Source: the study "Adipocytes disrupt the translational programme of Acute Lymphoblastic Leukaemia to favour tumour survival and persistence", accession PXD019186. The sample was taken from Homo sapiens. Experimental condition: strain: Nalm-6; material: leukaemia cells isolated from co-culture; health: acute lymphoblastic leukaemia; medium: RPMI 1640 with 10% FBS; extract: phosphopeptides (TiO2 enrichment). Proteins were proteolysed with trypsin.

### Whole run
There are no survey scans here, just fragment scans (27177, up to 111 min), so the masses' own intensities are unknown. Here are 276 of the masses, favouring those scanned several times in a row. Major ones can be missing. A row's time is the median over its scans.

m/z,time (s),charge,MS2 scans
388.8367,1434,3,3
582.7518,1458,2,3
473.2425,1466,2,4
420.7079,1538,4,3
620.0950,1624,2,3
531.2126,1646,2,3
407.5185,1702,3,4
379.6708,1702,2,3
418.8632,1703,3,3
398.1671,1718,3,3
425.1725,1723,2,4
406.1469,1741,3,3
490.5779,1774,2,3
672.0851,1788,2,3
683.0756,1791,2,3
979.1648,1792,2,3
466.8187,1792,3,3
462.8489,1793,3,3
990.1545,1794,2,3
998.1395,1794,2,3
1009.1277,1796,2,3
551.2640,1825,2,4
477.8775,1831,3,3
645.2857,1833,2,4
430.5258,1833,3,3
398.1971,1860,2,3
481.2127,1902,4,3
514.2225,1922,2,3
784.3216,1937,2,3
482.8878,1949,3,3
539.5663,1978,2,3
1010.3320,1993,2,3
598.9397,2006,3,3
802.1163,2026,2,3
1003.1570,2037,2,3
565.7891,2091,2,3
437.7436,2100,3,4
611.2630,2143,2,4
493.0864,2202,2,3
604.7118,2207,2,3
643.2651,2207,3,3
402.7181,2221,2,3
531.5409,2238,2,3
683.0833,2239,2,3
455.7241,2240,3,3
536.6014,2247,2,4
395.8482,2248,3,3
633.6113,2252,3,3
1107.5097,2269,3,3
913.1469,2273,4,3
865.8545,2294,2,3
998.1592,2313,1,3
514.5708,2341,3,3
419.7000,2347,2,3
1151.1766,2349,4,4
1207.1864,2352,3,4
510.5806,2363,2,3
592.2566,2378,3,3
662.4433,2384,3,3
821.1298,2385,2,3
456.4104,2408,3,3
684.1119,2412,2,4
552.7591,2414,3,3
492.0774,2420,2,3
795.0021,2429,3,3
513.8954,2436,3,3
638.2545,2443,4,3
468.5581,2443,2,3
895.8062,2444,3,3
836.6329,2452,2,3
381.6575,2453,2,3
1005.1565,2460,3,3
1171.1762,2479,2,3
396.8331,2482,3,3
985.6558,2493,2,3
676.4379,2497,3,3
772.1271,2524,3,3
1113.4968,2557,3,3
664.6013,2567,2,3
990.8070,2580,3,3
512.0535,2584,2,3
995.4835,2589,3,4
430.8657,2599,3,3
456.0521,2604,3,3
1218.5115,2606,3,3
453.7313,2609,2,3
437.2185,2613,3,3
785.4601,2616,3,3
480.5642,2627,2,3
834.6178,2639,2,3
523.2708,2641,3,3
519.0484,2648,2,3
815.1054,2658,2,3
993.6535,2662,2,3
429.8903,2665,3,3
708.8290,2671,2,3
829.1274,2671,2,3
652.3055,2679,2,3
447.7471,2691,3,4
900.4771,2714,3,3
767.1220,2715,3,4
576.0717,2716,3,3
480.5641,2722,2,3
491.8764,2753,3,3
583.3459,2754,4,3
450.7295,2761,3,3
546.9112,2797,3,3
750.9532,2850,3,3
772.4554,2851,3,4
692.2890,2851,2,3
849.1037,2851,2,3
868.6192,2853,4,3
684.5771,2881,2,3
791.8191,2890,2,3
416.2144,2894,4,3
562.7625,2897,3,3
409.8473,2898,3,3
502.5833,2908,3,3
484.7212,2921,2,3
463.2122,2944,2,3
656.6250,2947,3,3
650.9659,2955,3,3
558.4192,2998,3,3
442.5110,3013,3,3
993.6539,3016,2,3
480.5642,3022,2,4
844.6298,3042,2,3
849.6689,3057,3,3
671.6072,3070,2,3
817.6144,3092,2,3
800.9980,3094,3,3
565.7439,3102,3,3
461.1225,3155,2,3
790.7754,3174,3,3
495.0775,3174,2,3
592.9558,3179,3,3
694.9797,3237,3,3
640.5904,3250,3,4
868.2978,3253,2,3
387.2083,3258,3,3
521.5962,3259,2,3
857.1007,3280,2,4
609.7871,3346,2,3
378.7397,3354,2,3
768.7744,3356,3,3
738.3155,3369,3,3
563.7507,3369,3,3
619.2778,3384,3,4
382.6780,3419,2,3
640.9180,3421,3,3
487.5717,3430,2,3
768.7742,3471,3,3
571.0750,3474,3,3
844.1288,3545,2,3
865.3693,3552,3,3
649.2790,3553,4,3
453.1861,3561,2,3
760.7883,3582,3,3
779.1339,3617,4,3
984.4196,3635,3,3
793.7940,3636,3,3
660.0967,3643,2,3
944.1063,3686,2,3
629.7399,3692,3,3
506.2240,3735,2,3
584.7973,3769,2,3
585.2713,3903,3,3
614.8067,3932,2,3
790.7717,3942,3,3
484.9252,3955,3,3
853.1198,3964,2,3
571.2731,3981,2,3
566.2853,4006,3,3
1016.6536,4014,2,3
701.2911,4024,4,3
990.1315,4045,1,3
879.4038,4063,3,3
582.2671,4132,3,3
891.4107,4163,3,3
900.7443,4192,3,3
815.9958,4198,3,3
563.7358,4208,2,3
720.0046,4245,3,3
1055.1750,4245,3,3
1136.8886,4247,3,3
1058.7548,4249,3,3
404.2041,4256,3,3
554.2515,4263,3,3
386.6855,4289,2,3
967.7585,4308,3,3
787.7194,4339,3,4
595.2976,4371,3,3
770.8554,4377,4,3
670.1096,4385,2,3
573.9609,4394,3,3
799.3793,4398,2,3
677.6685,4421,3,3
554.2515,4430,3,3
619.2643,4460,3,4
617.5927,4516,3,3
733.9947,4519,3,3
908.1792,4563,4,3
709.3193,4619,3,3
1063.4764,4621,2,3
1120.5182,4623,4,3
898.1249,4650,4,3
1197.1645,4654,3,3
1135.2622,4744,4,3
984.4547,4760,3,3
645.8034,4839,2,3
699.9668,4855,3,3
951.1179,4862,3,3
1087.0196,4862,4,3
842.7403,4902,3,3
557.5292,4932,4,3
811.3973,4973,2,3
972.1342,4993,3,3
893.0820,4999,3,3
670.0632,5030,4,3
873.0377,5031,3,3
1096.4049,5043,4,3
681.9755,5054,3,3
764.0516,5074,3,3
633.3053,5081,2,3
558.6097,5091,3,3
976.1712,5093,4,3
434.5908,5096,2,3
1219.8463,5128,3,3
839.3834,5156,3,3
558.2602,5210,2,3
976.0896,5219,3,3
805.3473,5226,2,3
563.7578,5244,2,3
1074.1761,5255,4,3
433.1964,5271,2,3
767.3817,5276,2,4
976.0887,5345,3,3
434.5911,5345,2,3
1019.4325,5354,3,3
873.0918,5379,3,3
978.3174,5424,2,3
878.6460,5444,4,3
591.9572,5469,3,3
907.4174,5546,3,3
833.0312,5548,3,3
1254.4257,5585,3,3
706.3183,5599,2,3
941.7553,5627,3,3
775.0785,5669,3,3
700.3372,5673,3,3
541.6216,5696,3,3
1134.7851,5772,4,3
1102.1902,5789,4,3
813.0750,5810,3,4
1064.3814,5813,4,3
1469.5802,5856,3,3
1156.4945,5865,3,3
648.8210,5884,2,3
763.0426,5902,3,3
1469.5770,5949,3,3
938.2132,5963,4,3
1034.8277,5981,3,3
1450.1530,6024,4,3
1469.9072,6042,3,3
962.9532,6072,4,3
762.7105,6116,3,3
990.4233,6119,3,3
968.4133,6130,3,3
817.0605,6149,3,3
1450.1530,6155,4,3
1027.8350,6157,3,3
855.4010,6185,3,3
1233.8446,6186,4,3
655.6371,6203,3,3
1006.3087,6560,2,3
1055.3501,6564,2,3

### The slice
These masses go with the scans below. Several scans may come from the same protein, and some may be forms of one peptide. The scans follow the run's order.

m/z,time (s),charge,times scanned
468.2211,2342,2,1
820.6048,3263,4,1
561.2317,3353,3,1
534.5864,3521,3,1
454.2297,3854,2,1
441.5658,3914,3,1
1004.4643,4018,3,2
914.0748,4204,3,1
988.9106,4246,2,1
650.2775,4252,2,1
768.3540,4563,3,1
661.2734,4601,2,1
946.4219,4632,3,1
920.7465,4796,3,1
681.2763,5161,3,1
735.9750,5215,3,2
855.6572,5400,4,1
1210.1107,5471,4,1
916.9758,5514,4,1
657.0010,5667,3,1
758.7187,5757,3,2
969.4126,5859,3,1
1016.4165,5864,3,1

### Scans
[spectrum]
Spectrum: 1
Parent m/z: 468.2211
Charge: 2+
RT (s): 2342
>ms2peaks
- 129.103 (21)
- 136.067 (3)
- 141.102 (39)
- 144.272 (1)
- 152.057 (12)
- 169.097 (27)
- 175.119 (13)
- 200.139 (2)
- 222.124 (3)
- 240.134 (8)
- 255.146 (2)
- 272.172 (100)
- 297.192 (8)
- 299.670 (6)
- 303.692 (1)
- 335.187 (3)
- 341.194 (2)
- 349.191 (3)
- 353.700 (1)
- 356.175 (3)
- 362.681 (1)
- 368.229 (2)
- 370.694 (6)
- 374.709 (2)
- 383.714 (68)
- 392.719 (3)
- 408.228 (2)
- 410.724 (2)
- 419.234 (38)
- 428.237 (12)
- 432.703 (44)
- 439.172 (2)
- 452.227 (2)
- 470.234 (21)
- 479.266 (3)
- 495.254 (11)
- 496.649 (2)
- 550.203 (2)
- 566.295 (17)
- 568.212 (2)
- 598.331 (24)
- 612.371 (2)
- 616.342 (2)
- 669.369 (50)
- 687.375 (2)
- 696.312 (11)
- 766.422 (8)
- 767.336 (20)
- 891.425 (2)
Annotation:
m/z 175.119: y1
m/z 272.172: y2
m/z 439.172: y3
m/z 568.212: y4
m/z 696.312: y5
m/z 432.703: y7^2
m/z 169.097: b2
m/z 240.134: b3
m/z 368.229: b4
m/z 255.146: y2-NH3
m/z 341.194: y3-H3PO4
m/z 470.234: y4-H3PO4
m/z 550.203: y4-H2O
m/z 598.331: y5-H3PO4
m/z 299.670: y5-H3PO4^2
m/z 669.369: y6-H3PO4
m/z 335.187: y6-H3PO4^2
m/z 766.422: y7-H3PO4
m/z 383.714: y7-H3PO4^2
m/z 222.124: b3-H2O
m/z 479.266: b5-H2O
m/z 566.295: b6-H3PO4
m/z 141.102: a2
m/z 419.234: parent-H3PO4^2
m/z 200.139: internal-AK
m/z 297.192: internal-PAK
Putative peptide: APAKES[Phospho]PR (confidence 0.99)

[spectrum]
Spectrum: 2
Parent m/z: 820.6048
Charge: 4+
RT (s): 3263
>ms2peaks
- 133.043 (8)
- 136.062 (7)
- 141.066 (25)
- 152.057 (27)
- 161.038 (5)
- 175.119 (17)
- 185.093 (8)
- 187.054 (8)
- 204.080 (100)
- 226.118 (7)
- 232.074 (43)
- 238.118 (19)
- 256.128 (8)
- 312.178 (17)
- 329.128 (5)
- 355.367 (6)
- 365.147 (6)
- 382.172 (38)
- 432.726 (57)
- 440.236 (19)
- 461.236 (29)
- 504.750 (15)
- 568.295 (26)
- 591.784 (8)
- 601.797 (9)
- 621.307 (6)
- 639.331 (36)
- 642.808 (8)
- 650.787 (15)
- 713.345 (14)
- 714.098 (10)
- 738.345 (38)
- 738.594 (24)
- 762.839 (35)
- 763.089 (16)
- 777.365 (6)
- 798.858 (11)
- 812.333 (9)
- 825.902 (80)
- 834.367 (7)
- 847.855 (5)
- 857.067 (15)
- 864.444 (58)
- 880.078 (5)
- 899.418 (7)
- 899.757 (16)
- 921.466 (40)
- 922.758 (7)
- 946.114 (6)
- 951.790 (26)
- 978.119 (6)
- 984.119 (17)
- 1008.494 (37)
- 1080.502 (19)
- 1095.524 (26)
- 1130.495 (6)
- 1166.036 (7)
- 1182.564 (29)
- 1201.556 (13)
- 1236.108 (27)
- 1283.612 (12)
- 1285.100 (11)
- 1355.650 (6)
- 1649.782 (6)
Annotation:
m/z 175.119: y1
m/z 312.178: y2
m/z 440.236: y3
m/z 568.295: y4
m/z 639.331: y5
m/z 864.444: y7
m/z 432.726: y7^2
m/z 921.466: y8
m/z 461.236: y8^2
m/z 1008.494: y9
m/z 504.750: y9^2
m/z 1095.524: y10
m/z 1182.564: y11
m/z 591.784: y11^2
m/z 1283.612: y12
m/z 713.345: y14^2
m/z 825.902: y17^2
m/z 1285.100: y26^2
m/z 857.067: y26^3
m/z 762.839: y31^4
m/z 232.074: b2
m/z 329.128: b3
m/z 1236.108: y26-H3PO4^2
m/z 133.043: a1
m/z 204.080: a2
m/z 185.093: internal-PS
m/z 226.118: internal-PQ
m/z 238.118: internal-APS-H2O
m/z 256.128: internal-APS
m/z 763.089: y31^4 M+1
Putative peptide: C[Carbamidomethyl]APSAGS[Phospho]PAAAVGRES[Phospho]PGAAATSSSGPQAQQHR (confidence 0.70) or C[Carbamidomethyl]APS[Phospho]AGSPAAAVGRES[Phospho]PGAAATSSSGPQAQQHR (confidence 0.25)
Same sequence; the site is what is uncertain.

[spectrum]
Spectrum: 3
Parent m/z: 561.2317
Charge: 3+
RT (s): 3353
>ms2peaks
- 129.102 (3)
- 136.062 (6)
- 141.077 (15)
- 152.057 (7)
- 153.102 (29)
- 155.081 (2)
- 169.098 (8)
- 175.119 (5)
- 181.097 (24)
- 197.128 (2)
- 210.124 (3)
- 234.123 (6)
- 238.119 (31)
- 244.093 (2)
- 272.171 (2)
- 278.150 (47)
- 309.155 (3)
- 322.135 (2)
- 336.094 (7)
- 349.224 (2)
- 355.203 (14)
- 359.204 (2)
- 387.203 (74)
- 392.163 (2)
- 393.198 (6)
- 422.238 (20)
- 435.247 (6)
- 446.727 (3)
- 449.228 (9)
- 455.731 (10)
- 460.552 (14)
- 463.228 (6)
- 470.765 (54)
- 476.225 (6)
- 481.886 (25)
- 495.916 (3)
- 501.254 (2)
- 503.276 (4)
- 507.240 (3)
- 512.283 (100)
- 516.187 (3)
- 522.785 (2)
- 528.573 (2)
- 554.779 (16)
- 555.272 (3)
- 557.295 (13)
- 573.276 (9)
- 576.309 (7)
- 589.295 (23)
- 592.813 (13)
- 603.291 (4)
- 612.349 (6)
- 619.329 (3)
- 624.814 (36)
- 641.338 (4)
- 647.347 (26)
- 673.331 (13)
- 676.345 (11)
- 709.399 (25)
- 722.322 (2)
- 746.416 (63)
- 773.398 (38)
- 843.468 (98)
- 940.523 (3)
Annotation:
m/z 175.119: y1
m/z 272.171: y2
m/z 359.204: y3
m/z 619.329: y5
m/z 676.345: y6
m/z 773.398: y7
m/z 387.203: y7^2
m/z 455.731: y8^2
m/z 554.779: y10^2
m/z 722.322: y13^2
m/z 481.886: y13^3
m/z 336.094: b3
m/z 612.349: y6-CH4SO
m/z 709.399: y7-CH4SO
m/z 355.203: y7-CH4SO^2
m/z 446.727: y8-H2O^2
m/z 522.785: y10-CH4SO^2
m/z 589.295: y11-H3PO4^2
m/z 624.814: y12-H3PO4^2
m/z 673.331: y13-H3PO4^2
m/z 238.119: b3-H3PO4
m/z 309.155: b4-H3PO4
m/z 528.573: parent-H3PO4^3
Putative peptide: S[Phospho]APAS[Phospho]PTHPGLM[Oxidation]SPR (confidence 0.99)

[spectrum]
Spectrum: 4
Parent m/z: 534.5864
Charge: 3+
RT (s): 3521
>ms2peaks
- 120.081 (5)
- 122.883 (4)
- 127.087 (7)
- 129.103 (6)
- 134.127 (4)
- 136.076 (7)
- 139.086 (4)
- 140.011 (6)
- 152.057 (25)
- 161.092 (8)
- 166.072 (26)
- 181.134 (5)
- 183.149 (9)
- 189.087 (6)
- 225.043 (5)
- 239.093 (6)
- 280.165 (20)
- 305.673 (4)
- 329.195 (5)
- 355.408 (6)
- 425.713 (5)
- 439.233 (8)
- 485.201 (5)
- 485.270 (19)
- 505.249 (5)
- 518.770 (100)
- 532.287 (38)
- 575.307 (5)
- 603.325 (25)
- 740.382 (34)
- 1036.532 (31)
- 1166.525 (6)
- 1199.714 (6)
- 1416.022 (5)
Annotation:
m/z 532.287: y4
m/z 603.325: y5
m/z 740.382: y6
m/z 1036.532: y9
m/z 518.770: y9^2
m/z 575.307: y10^2
m/z 189.087: b2
m/z 161.092: a2
m/z 505.249: internal-PAQHA
m/z 136.076: Imm-Y
Putative peptide: TSS[Phospho]PIPAQHAPRPY (confidence 0.85)

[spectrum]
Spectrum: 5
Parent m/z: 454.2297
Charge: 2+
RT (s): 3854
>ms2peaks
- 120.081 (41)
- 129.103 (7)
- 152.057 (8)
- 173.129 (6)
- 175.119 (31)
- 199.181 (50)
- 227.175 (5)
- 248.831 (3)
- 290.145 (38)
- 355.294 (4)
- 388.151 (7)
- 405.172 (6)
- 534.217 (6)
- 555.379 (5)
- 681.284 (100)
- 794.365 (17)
Annotation:
m/z 175.119: y1
m/z 290.145: y2
m/z 405.172: y3
m/z 534.217: y4
m/z 681.284: y5
m/z 794.365: y6
m/z 227.175: b2
m/z 199.181: a2
m/z 120.081: Imm-F
Putative peptide: IIFEDDR (confidence 0.99)

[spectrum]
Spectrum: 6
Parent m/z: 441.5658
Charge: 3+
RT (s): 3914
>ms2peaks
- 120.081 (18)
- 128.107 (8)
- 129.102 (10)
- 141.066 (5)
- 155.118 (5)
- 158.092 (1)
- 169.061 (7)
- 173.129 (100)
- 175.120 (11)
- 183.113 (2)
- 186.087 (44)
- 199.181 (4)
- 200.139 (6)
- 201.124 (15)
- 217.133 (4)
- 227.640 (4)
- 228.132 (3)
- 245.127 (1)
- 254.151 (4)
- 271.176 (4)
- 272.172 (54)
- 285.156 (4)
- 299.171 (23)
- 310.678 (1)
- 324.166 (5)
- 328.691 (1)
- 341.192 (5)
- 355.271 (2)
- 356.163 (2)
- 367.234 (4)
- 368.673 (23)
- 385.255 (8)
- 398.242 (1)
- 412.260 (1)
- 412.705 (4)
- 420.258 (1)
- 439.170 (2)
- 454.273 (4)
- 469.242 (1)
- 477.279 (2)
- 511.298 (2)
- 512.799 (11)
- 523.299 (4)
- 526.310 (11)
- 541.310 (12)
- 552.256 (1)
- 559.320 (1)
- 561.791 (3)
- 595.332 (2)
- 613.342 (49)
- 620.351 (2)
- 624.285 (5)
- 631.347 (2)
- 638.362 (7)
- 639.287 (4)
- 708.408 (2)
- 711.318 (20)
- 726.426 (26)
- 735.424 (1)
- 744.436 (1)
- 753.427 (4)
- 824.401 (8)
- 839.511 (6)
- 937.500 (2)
Annotation:
m/z 175.120: y1
m/z 272.172: y2
m/z 439.170: y3
m/z 624.285: y5
m/z 711.318: y6
m/z 356.163: y6^2
m/z 824.401: y7
m/z 412.705: y7^2
m/z 469.242: y8^2
m/z 561.791: y10^2
m/z 201.124: b2
m/z 158.092: y1-NH3
m/z 341.192: y3-H3PO4
m/z 526.310: y5-H3PO4
m/z 613.342: y6-H3PO4
m/z 726.426: y7-H3PO4
m/z 839.511: y8-H3PO4
m/z 420.258: y8-H3PO4^2
m/z 512.799: y10-H3PO4^2
m/z 183.113: b2-H2O
m/z 254.151: b3-H2O
m/z 477.279: b10-H3PO4^2
m/z 173.129: a2
m/z 186.087: internal-AN
m/z 200.139: internal-NL-CO
m/z 228.132: internal-NL
m/z 285.156: internal-VAN
m/z 299.171: internal-ANL
m/z 398.242: internal-VANL
Putative peptide: TVANLLSGKS[Phospho]PR (confidence 0.99)

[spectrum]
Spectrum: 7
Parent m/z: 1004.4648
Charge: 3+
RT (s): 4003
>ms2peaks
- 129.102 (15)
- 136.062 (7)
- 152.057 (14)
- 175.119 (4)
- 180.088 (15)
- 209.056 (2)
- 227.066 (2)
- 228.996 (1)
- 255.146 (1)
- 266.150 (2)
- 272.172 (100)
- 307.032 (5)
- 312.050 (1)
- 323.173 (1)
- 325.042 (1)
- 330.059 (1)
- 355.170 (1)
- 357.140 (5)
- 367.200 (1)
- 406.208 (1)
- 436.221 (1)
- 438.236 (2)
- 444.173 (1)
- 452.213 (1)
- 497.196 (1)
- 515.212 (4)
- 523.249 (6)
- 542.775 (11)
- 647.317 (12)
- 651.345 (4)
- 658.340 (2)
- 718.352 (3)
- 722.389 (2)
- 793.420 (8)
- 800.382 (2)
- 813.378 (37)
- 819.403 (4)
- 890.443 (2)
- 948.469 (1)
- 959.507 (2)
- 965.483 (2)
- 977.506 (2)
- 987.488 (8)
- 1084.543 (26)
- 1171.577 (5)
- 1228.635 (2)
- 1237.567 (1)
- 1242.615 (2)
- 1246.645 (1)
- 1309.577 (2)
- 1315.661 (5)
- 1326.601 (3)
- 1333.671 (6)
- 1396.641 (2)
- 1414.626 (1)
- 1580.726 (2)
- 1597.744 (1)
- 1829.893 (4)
Annotation:
m/z 175.119: y1
m/z 272.172: y2
m/z 647.317: y5
m/z 718.352: y6
m/z 819.403: y7
m/z 890.443: y8
m/z 987.488: y9
m/z 1084.543: y10
m/z 542.775: y10^2
m/z 1171.577: y11
m/z 1242.615: y12
m/z 722.389: b8
m/z 793.420: b9
m/z 977.506: b11
m/z 1246.645: b14
m/z 255.146: y2-NH3
m/z 1228.635: b14-H2O
m/z 1315.661: b15-H3PO4
m/z 658.340: b15-H3PO4^2
m/z 266.150: internal-PPA
m/z 323.173: internal-PGPA
m/z 357.140: internal-PSGD
m/z 367.200: internal-PPAT
m/z 438.236: internal-PPATA
m/z 452.213: internal-PGPAE
m/z 515.212: internal-PSGDAS
m/z 523.249: internal-PGPAEA
Putative peptide: AAKPGPAEAPSPTAS[Phospho]PSGDASPPATAPYDPR (confidence 0.50) or AAKPGPAEAPSPTASPS[Phospho]GDASPPATAPYDPR (confidence 0.35) or AAKPGPAEAPS[Phospho]PTASPSGDASPPATAPYDPR (confidence 0.05) or AAKPGPAEAPSPT[Phospho]ASPSGDASPPATAPYDPR (confidence 0.05)
Same sequence; the site is what is uncertain.

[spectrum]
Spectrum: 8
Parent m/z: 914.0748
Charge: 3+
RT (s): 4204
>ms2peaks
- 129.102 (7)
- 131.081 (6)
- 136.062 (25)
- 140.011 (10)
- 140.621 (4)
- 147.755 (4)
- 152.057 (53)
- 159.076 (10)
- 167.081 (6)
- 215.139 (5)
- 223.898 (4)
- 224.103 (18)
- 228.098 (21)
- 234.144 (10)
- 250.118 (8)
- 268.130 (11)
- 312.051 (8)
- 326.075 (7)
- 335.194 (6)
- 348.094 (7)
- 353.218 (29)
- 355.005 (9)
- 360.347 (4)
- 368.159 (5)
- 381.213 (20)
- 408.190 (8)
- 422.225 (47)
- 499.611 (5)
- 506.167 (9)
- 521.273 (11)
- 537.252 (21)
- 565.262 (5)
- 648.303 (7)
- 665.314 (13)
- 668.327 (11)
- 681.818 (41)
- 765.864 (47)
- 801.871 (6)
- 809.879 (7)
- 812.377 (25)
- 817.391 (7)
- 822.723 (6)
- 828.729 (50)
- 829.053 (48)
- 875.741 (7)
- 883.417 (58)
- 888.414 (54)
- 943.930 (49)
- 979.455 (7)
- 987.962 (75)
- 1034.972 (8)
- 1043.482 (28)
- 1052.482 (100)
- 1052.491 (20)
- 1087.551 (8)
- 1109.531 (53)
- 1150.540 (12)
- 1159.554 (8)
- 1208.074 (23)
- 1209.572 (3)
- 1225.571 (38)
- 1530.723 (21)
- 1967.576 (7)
Annotation:
m/z 234.144: y2
m/z 335.194: y3
m/z 422.225: y4
m/z 537.252: y5
m/z 665.314: y6
m/z 812.377: y7
m/z 883.417: y8
m/z 1225.571: y11
m/z 681.818: y12^2
m/z 1530.723: y14
m/z 765.864: y14^2
m/z 888.414: y17^2
m/z 987.962: y19^2
m/z 1052.482: y20^2
m/z 1159.554: y22^2
m/z 1208.074: y23^2
m/z 159.076: b2
m/z 326.075: b3
m/z 129.102: y1-H2O
m/z 943.930: y18-NH3^2
m/z 1043.482: y20-H2O^2
m/z 1150.540: y22-H2O^2
m/z 228.098: b3-H3PO4
m/z 506.167: b5-H2O
m/z 668.327: b7-H3PO4
m/z 1209.572: b13-H3PO4
m/z 131.081: a2
m/z 215.139: internal-TI
Putative peptide: SAS[Phospho]PTIEAQGTSPAHDNIAFQDSTSK (confidence 0.90) or S[Phospho]ASPTIEAQGTSPAHDNIAFQDSTSK (confidence 0.10)
Same sequence; the site is what is uncertain.

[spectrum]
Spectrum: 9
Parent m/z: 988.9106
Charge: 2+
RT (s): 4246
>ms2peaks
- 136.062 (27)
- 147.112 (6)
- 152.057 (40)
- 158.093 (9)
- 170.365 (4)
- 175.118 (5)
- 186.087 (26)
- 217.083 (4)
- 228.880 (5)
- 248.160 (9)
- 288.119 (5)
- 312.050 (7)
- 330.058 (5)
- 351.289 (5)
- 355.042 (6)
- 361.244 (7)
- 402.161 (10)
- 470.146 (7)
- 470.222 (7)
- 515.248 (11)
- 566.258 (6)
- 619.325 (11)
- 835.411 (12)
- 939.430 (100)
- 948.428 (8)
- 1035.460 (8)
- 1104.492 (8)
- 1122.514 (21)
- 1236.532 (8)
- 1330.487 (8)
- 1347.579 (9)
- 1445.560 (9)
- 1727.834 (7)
Annotation:
m/z 147.112: y1
m/z 248.160: y2
m/z 361.244: y3
m/z 619.325: y5
m/z 835.411: y7
m/z 186.087: b2
m/z 402.161: b4
m/z 515.248: b5
m/z 948.428: y8-H2O
m/z 1035.460: y9-H3PO4
m/z 1236.532: y11-H3PO4
m/z 1445.560: y12-NH3
m/z 158.093: a2
m/z 288.119: internal-ATD
Putative peptide: NATDLQNSS[Phospho]MSEEELTK (confidence 0.50) or NATDLQNSSMS[Phospho]EEELTK (confidence 0.35) or NATDLQNS[Phospho]SMSEEELTK (confidence 0.10)
Same sequence; the site is what is uncertain.

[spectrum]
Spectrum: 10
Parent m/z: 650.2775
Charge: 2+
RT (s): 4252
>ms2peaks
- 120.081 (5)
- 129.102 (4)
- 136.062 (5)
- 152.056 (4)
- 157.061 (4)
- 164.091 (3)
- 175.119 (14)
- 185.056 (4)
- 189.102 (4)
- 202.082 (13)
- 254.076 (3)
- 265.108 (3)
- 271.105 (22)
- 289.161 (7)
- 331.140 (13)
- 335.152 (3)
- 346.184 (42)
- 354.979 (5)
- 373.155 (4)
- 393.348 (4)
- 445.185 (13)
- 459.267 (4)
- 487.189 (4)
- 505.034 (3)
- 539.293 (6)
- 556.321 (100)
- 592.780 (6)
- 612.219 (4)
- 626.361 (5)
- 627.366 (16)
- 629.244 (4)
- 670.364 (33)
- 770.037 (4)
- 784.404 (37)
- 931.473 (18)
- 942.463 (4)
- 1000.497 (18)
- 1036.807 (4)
Annotation:
m/z 175.119: y1
m/z 289.161: y2
m/z 346.184: y3
m/z 459.267: y4
m/z 556.321: y5
m/z 670.364: y6
m/z 784.404: y7
m/z 931.473: y8
m/z 202.082: b2
m/z 539.293: y5-NH3
m/z 1000.497: y9-H3PO4
m/z 185.056: b2-NH3
m/z 271.105: b3-H3PO4
m/z 120.081: Imm-F
Putative peptide: SNS[Phospho]FNNPLGNR (confidence 0.99)

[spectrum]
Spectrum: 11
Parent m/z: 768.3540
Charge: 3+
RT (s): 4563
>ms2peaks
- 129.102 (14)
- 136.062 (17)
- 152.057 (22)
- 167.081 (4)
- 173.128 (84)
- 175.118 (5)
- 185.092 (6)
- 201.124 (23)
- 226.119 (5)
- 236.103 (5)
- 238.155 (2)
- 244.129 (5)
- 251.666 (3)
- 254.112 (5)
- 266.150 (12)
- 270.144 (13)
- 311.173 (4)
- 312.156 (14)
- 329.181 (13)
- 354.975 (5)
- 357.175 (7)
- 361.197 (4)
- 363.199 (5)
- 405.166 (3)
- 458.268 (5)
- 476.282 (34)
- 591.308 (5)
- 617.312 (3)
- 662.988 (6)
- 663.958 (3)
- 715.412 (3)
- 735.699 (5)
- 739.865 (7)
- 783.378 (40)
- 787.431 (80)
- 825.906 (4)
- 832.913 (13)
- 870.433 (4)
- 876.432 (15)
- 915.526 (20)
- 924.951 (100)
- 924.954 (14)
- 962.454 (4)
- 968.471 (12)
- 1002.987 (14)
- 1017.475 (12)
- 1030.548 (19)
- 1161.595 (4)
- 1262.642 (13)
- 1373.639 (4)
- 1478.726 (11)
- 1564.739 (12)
Annotation:
m/z 175.118: y1
m/z 363.199: y3
m/z 476.282: y4
m/z 591.308: y5
m/z 787.431: y7
m/z 915.526: y8
m/z 458.268: y8^2
m/z 1030.548: y9
m/z 1161.595: y10
m/z 1262.642: y11
m/z 1478.726: y13
m/z 739.865: y13^2
m/z 783.378: y14^2
m/z 832.913: y15^2
m/z 876.432: y16^2
m/z 924.954: y17^2
m/z 968.471: y18^2
m/z 201.124: b2
m/z 1002.987: y19-H3PO4^2
m/z 270.144: b3-H3PO4
m/z 357.175: b4-H3PO4
m/z 173.128: a2
m/z 735.699: parent-H3PO4^3
m/z 167.081: internal-SP-H2O
m/z 185.092: internal-SP
m/z 244.129: internal-DK
m/z 312.156: internal-PVD
Putative peptide: SIS[Phospho]SPSVSSETMDKPVDLSTR (confidence 0.90) or SISS[Phospho]PSVSSETMDKPVDLSTR (confidence 0.10)
Same sequence; the site is what is uncertain.

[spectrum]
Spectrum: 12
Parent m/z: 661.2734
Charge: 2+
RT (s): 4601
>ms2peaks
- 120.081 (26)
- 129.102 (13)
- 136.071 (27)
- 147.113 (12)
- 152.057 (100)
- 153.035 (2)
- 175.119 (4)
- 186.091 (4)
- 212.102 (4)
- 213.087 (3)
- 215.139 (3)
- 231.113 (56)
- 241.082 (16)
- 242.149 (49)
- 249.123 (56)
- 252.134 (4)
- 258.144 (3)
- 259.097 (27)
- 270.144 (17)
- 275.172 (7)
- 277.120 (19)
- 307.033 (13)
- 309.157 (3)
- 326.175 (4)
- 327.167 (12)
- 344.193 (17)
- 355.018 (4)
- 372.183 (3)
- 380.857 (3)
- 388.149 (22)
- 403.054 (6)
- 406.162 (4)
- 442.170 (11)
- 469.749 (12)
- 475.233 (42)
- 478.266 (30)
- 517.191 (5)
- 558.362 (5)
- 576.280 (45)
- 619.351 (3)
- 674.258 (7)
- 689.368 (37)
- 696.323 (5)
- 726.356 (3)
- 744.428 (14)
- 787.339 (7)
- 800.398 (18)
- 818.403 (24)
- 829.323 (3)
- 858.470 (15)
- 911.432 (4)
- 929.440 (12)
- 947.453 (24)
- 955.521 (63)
Annotation:
m/z 147.113: y1
m/z 275.172: y2
m/z 442.170: y3
m/z 674.258: y5
m/z 787.339: y6
m/z 277.120: b2
m/z 406.162: b3
m/z 129.102: y1-H2O
m/z 258.144: y2-NH3
m/z 344.193: y3-H3PO4
m/z 475.233: y4-H3PO4
m/z 576.280: y5-H3PO4
m/z 689.368: y6-H3PO4
m/z 818.403: y7-H3PO4
m/z 947.453: y8-H3PO4
m/z 388.149: b3-H2O
m/z 517.191: b4-H2O
m/z 249.123: a2
m/z 120.081: Imm-F
Putative peptide: EFEELTMS[Phospho]QK (confidence 0.99)

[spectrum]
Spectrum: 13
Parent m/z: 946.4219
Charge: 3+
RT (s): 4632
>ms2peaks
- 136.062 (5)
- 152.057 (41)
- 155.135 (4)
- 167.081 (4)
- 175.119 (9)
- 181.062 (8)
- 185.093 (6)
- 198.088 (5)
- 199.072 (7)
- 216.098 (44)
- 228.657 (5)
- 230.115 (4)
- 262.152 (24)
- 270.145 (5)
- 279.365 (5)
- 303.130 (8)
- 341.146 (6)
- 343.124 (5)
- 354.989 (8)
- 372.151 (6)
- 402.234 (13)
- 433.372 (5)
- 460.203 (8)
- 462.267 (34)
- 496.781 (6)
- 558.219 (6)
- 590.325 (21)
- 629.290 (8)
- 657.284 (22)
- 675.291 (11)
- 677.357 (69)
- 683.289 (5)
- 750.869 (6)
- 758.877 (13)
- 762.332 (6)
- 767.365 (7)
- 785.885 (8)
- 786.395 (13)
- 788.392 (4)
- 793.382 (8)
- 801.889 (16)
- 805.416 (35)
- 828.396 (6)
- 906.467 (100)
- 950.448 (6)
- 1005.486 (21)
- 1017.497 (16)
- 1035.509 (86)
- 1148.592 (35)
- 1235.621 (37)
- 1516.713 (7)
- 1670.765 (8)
Annotation:
m/z 175.119: y1
m/z 262.152: y2
m/z 462.267: y4
m/z 590.325: y5
m/z 677.357: y6
m/z 805.416: y7
m/z 906.467: y8
m/z 1035.509: y9
m/z 1148.592: y10
m/z 1235.621: y11
m/z 216.098: b2
m/z 303.130: b3
m/z 675.291: b7
m/z 762.332: b8
m/z 788.392: y7-NH3
m/z 1017.497: y9-H2O
m/z 1516.713: y14-NH3
m/z 801.889: y15-H3PO4^2
m/z 198.088: b2-H2O
m/z 199.072: b2-NH3
m/z 372.151: b4-H2O
m/z 558.219: b6-H2O
m/z 657.284: b7-H2O
m/z 167.081: internal-PS-H2O
m/z 185.093: internal-PS
m/z 230.115: internal-TQ
Putative peptide: SQSSEGVSSLSSS[Phospho]PSNSLETQSQSLSR as its M+1 isotope (confidence 0.90)

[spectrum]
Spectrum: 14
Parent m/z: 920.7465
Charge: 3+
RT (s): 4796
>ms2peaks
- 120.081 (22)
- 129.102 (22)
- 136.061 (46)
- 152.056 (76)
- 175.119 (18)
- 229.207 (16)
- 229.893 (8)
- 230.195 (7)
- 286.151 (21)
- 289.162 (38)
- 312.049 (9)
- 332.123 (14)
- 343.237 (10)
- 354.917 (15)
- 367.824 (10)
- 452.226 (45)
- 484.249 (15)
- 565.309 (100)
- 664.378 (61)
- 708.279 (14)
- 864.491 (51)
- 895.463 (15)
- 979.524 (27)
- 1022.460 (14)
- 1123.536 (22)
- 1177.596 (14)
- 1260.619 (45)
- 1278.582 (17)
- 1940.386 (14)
Annotation:
m/z 175.119: y1
m/z 289.162: y2
m/z 452.226: y3
m/z 565.309: y4
m/z 664.378: y5
m/z 864.491: y7
m/z 979.524: y8
m/z 286.151: b2
m/z 484.249: b4
m/z 895.463: b8
Putative peptide: ERPTPSLNNNC[Carbamidomethyl]TTS[Phospho]EDSLVLYNR (confidence 0.75) or ERPTPSLNNNC[Carbamidomethyl]TT[Phospho]SEDSLVLYNR (confidence 0.10) or ERPTPSLNNNC[Carbamidomethyl]T[Phospho]TSEDSLVLYNR (confidence 0.10)
Same sequence; the site is what is uncertain.

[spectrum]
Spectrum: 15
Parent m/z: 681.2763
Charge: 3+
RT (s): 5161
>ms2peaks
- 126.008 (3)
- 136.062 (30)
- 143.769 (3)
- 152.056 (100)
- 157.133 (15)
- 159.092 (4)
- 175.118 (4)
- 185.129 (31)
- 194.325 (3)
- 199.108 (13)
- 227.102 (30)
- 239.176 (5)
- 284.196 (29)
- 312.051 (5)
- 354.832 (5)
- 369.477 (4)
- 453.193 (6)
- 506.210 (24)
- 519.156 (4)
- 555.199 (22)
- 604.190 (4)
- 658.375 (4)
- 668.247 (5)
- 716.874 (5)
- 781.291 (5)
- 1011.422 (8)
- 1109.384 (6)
Annotation:
m/z 175.118: y1
m/z 604.190: y9^2
m/z 185.129: b2
m/z 284.196: b3
m/z 1109.384: y9-H3PO4
m/z 555.199: y9-H3PO4^2
m/z 668.247: y11-H3PO4^2
m/z 781.291: y13-H3PO4^2
m/z 157.133: a2
Putative peptide: ALVVPEPEPDS[Phospho]DS[Phospho]NQER (confidence 0.90)

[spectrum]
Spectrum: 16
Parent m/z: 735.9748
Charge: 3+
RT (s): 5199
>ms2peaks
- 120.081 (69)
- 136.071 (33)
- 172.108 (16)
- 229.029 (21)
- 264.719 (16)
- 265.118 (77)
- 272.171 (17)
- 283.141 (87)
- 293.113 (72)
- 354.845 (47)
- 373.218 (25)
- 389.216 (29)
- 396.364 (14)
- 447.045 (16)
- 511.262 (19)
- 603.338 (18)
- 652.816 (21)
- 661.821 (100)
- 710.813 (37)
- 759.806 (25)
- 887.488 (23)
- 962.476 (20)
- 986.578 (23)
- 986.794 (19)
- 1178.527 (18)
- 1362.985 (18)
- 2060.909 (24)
Annotation:
m/z 373.218: y3
m/z 759.806: y13^2
m/z 293.113: b2
m/z 710.813: y13-H3PO4^2
m/z 265.118: a2
m/z 283.141: internal-PGQ
Putative peptide: EYIPGQPPLSQS[Phospho]SDSS[Phospho]PTR (confidence 0.15) or EYIPGQPPLS[Phospho]QSSDSS[Phospho]PTR (confidence 0.10) or EYIPGQPPLSQSSDS[Phospho]S[Phospho]PTR (confidence 0.05) or EYIPGQPPLSQSS[Phospho]DSS[Phospho]PTR (confidence 0.05)
Same sequence; the site is what is uncertain.

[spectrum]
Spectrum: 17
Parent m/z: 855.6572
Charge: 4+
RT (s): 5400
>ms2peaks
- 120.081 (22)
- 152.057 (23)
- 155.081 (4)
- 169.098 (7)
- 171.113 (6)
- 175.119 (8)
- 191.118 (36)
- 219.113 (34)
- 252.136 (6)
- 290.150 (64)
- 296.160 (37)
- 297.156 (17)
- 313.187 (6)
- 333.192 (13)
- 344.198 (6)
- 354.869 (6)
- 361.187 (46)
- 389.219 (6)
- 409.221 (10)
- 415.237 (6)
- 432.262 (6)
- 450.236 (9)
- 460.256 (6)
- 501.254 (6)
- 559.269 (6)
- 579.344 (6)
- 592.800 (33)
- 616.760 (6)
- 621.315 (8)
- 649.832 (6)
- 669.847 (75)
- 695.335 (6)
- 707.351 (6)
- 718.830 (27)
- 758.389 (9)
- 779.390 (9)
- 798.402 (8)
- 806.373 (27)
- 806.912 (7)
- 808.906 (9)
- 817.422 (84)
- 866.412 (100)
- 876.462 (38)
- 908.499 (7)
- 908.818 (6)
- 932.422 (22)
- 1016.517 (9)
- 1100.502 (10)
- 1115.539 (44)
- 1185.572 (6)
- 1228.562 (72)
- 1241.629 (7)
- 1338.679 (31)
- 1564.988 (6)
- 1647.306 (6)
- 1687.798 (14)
Annotation: none made
Putative peptide: no confident match

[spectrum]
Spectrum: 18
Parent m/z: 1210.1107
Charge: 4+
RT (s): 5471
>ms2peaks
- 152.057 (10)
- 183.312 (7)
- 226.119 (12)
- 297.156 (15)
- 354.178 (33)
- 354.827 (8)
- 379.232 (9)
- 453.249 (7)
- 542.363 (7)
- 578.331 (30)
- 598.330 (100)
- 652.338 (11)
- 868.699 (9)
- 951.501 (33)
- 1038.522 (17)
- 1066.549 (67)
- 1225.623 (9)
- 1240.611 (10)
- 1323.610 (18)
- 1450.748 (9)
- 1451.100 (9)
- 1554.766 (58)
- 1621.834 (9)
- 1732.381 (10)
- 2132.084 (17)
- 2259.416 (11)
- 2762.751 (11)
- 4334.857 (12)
Annotation:
m/z 578.331: y5
Putative peptide: ILLWT[Phospho]FVQS[Phospho]FKALPYVC[Carbamidomethyl]LLIAMLFFIY[Phospho]AIIGM[Oxidation]QVFGNIK (confidence 0.15) or APVPQQAPS[Phospho]PQAAPQPQQVAQPLPAQPPALAQPQYQSPQQPPQTR (confidence 0.15) or ILLWT[Phospho]FVQS[Phospho]FKALPY[Phospho]VC[Carbamidomethyl]LLIAMLFFIYAIIGM[Oxidation]QVFGNIK (confidence 0.10) or ILLWTFVQS[Phospho]FKALPY[Phospho]VC[Carbamidomethyl]LLIAMLFFIY[Phospho]AIIGM[Oxidation]QVFGNIK (confidence 0.10)

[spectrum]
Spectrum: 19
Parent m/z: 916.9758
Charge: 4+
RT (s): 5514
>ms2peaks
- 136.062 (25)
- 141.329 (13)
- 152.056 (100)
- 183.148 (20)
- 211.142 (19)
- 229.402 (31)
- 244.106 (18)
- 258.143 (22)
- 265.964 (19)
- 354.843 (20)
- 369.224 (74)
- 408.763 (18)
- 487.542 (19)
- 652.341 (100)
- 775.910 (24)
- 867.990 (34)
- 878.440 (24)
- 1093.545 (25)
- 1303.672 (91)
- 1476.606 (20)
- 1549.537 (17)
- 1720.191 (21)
Annotation:
m/z 369.224: y3
m/z 878.440: y8
m/z 1093.545: y10
m/z 1303.672: y12
m/z 652.341: y12^2
m/z 258.143: b3
m/z 183.148: internal-PL-CO
m/z 211.142: internal-PL
Putative peptide: VASPLS[Phospho]PTSLTHTSRPPAALTPVPLSQGDLSHPPR (confidence 0.20) or VASPLSPTSLTHTSRPPAALT[Phospho]PVPLSQGDLSHPPR (confidence 0.15) or VASPLSPTS[Phospho]LTHTSRPPAALTPVPLSQGDLSHPPR (confidence 0.05) or VASPLSPTSLTHTS[Phospho]RPPAALTPVPLSQGDLSHPPR (confidence 0.05)
Same sequence; the site is what is uncertain.

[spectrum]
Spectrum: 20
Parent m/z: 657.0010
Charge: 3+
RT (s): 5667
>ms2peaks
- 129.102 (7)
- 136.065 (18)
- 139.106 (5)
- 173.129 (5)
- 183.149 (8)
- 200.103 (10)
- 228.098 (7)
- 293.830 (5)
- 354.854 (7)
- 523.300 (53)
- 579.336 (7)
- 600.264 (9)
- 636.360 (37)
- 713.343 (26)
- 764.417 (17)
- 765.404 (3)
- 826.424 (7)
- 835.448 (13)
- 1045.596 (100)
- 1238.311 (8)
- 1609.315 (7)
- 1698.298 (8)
Annotation:
m/z 579.336: y5
m/z 636.360: y6
m/z 764.417: y7
m/z 835.448: y8
m/z 1045.596: y10
m/z 523.300: y10^2
m/z 228.098: b3-H3PO4
m/z 600.264: b7-H3PO4
m/z 713.343: b8-H3PO4
m/z 826.424: b9-H3PO4
m/z 200.103: internal-AQ
Putative peptide: GS[Phospho]TGDTVLLPLAQGGHRPL (confidence 0.40) or GSTGDT[Phospho]VLLPLAQGGHRPL (confidence 0.25) or GST[Phospho]GDTVLLPLAQGGHRPL (confidence 0.20)
Same sequence; the site is what is uncertain.

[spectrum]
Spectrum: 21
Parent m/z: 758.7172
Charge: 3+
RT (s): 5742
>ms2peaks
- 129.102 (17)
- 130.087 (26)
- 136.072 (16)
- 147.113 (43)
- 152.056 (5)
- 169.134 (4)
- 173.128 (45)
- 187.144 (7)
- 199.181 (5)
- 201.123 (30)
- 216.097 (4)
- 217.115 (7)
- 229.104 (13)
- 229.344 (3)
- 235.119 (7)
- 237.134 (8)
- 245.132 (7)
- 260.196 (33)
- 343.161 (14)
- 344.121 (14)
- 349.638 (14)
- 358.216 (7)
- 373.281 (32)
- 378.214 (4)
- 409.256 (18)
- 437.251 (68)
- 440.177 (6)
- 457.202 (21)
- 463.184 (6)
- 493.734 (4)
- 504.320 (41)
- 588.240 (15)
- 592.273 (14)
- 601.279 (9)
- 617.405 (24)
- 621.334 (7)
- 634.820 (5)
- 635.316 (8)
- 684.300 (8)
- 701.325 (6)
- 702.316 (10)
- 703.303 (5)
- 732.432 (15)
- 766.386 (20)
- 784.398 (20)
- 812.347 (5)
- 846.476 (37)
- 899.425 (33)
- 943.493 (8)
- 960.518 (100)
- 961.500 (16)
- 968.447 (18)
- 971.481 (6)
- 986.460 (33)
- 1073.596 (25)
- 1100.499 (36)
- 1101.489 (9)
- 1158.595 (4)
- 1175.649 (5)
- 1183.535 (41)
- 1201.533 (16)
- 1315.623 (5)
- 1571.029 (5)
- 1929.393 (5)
Annotation: none made
Putative peptide: unidentified

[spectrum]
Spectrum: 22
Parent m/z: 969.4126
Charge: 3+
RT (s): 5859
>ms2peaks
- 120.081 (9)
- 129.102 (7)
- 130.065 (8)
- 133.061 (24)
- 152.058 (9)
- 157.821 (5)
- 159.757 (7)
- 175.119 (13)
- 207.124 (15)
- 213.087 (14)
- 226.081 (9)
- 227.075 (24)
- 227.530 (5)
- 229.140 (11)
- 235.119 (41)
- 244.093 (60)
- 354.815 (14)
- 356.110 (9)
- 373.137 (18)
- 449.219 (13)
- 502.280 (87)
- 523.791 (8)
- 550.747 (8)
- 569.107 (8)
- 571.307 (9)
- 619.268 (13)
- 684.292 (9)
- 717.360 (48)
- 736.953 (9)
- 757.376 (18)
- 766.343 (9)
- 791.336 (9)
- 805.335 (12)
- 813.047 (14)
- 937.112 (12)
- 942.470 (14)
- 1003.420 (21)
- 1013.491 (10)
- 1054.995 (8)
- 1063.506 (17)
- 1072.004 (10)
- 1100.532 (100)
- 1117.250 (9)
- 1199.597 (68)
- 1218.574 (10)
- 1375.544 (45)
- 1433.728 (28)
Annotation:
m/z 175.119: y1
m/z 502.280: y4
m/z 766.343: y13^2
m/z 244.093: b2
m/z 373.137: b3
m/z 684.292: b6
m/z 1375.544: b11
m/z 805.335: b13^2
m/z 571.307: y5-H3PO4
m/z 757.376: y6-H3PO4
m/z 942.470: y8-H3PO4
m/z 1013.491: y9-H3PO4
m/z 1100.532: y10-H3PO4
m/z 1199.597: y11-H3PO4
m/z 1433.728: y13-H3PO4
m/z 717.360: y13-H3PO4^2
m/z 1218.574: y21-H3PO4^2
m/z 226.081: b2-H2O
m/z 356.110: b3-NH3
m/z 207.124: internal-PH-CO
m/z 213.087: internal-PD
m/z 235.119: internal-PH
m/z 120.081: Imm-F
Putative peptide: DQEPDVHYDFEPHVSANAWS[Phospho]PVMR (confidence 0.99)

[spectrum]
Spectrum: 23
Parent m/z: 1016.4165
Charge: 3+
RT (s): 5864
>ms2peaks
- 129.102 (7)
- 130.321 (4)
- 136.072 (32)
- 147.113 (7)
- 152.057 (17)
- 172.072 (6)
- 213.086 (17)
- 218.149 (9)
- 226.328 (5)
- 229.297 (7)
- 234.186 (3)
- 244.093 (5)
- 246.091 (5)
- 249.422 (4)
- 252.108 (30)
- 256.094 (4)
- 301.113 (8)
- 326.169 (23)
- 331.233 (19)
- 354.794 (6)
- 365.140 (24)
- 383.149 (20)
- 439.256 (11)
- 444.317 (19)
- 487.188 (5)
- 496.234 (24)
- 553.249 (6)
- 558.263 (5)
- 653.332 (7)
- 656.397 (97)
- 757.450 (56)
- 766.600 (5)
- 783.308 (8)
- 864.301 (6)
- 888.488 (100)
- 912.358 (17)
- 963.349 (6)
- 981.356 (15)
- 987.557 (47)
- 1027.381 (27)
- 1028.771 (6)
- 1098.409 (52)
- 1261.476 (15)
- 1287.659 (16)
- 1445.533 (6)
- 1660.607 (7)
Annotation: none made
Putative peptide: no confident match

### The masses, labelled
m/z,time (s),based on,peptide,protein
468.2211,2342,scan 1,APAKES[Phospho]PR,TCOF1
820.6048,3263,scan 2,C[Carbamidomethyl]APSAGS[Phospho]PAAAVGRES[Phospho]PGAAATSSSGPQAQQHR (site uncertain),MEPCE
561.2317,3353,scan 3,S[Phospho]APAS[Phospho]PTHPGLM[Oxidation]SPR,FOXK1
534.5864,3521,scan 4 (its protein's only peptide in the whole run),TSS[Phospho]PIPAQHAPRPY,RNF31 (rests on one peptide)
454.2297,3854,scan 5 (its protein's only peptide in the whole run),IIFEDDR,HINT1 (rests on one peptide)
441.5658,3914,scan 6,TVANLLSGKS[Phospho]PR,TCOF1
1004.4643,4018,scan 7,AAKPGPAEAPSPTAS[Phospho]PSGDASPPATAPYDPR (site uncertain),ZC3H4
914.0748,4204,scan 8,SAS[Phospho]PTIEAQGTSPAHDNIAFQDSTSK (site uncertain),IRAG2
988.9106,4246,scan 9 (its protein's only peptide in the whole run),NATDLQNSS[Phospho]MSEEELTK (site uncertain),PEX19 (rests on one peptide)
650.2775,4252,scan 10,SNS[Phospho]FNNPLGNR,LATS1
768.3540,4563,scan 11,SIS[Phospho]SPSVSSETMDKPVDLSTR (site uncertain),RANBP2
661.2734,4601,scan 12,EFEELTMS[Phospho]QK,DCK
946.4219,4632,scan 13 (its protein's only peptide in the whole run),SQSSEGVSSLSSS[Phospho]PSNSLETQSQSLSR as its M+1 isotope,UBE4B (rests on one peptide)
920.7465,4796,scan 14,ERPTPSLNNNC[Carbamidomethyl]TTS[Phospho]EDSLVLYNR (site uncertain),EPRS1
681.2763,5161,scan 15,ALVVPEPEPDS[Phospho]DS[Phospho]NQER,RNF20
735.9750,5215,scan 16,EYIPGQPPLSQS[Phospho]SDSS[Phospho]PTR (only a guess),"EPRS1, if the peptide is right"
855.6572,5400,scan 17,no label,-
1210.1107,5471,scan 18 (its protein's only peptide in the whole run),ILLWT[Phospho]FVQS[Phospho]FKALPYVC[Carbamidomethyl]LLIAMLFFIY[Phospho]AIIGM[Oxidation]QVFGNIK (only a guess),"CACNA1E, if the peptide is right (rests on one peptide)"
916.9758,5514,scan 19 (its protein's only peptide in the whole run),VASPLS[Phospho]PTSLTHTSRPPAALTPVPLSQGDLSHPPR (only a guess),"PHF23, if the peptide is right (rests on one peptide)"
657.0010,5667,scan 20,GS[Phospho]TGDTVLLPLAQGGHRPL (site uncertain),HDAC7
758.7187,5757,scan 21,no label,-
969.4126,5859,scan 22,DQEPDVHYDFEPHVSANAWS[Phospho]PVMR,ARHGAP45
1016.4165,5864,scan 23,no label,-

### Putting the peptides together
- Scans 1 and 6: 2 peptides of Treacle protein (TCOF1, Q13428). These scans cover residues 147-158 and 376-383 of its 1488 residues.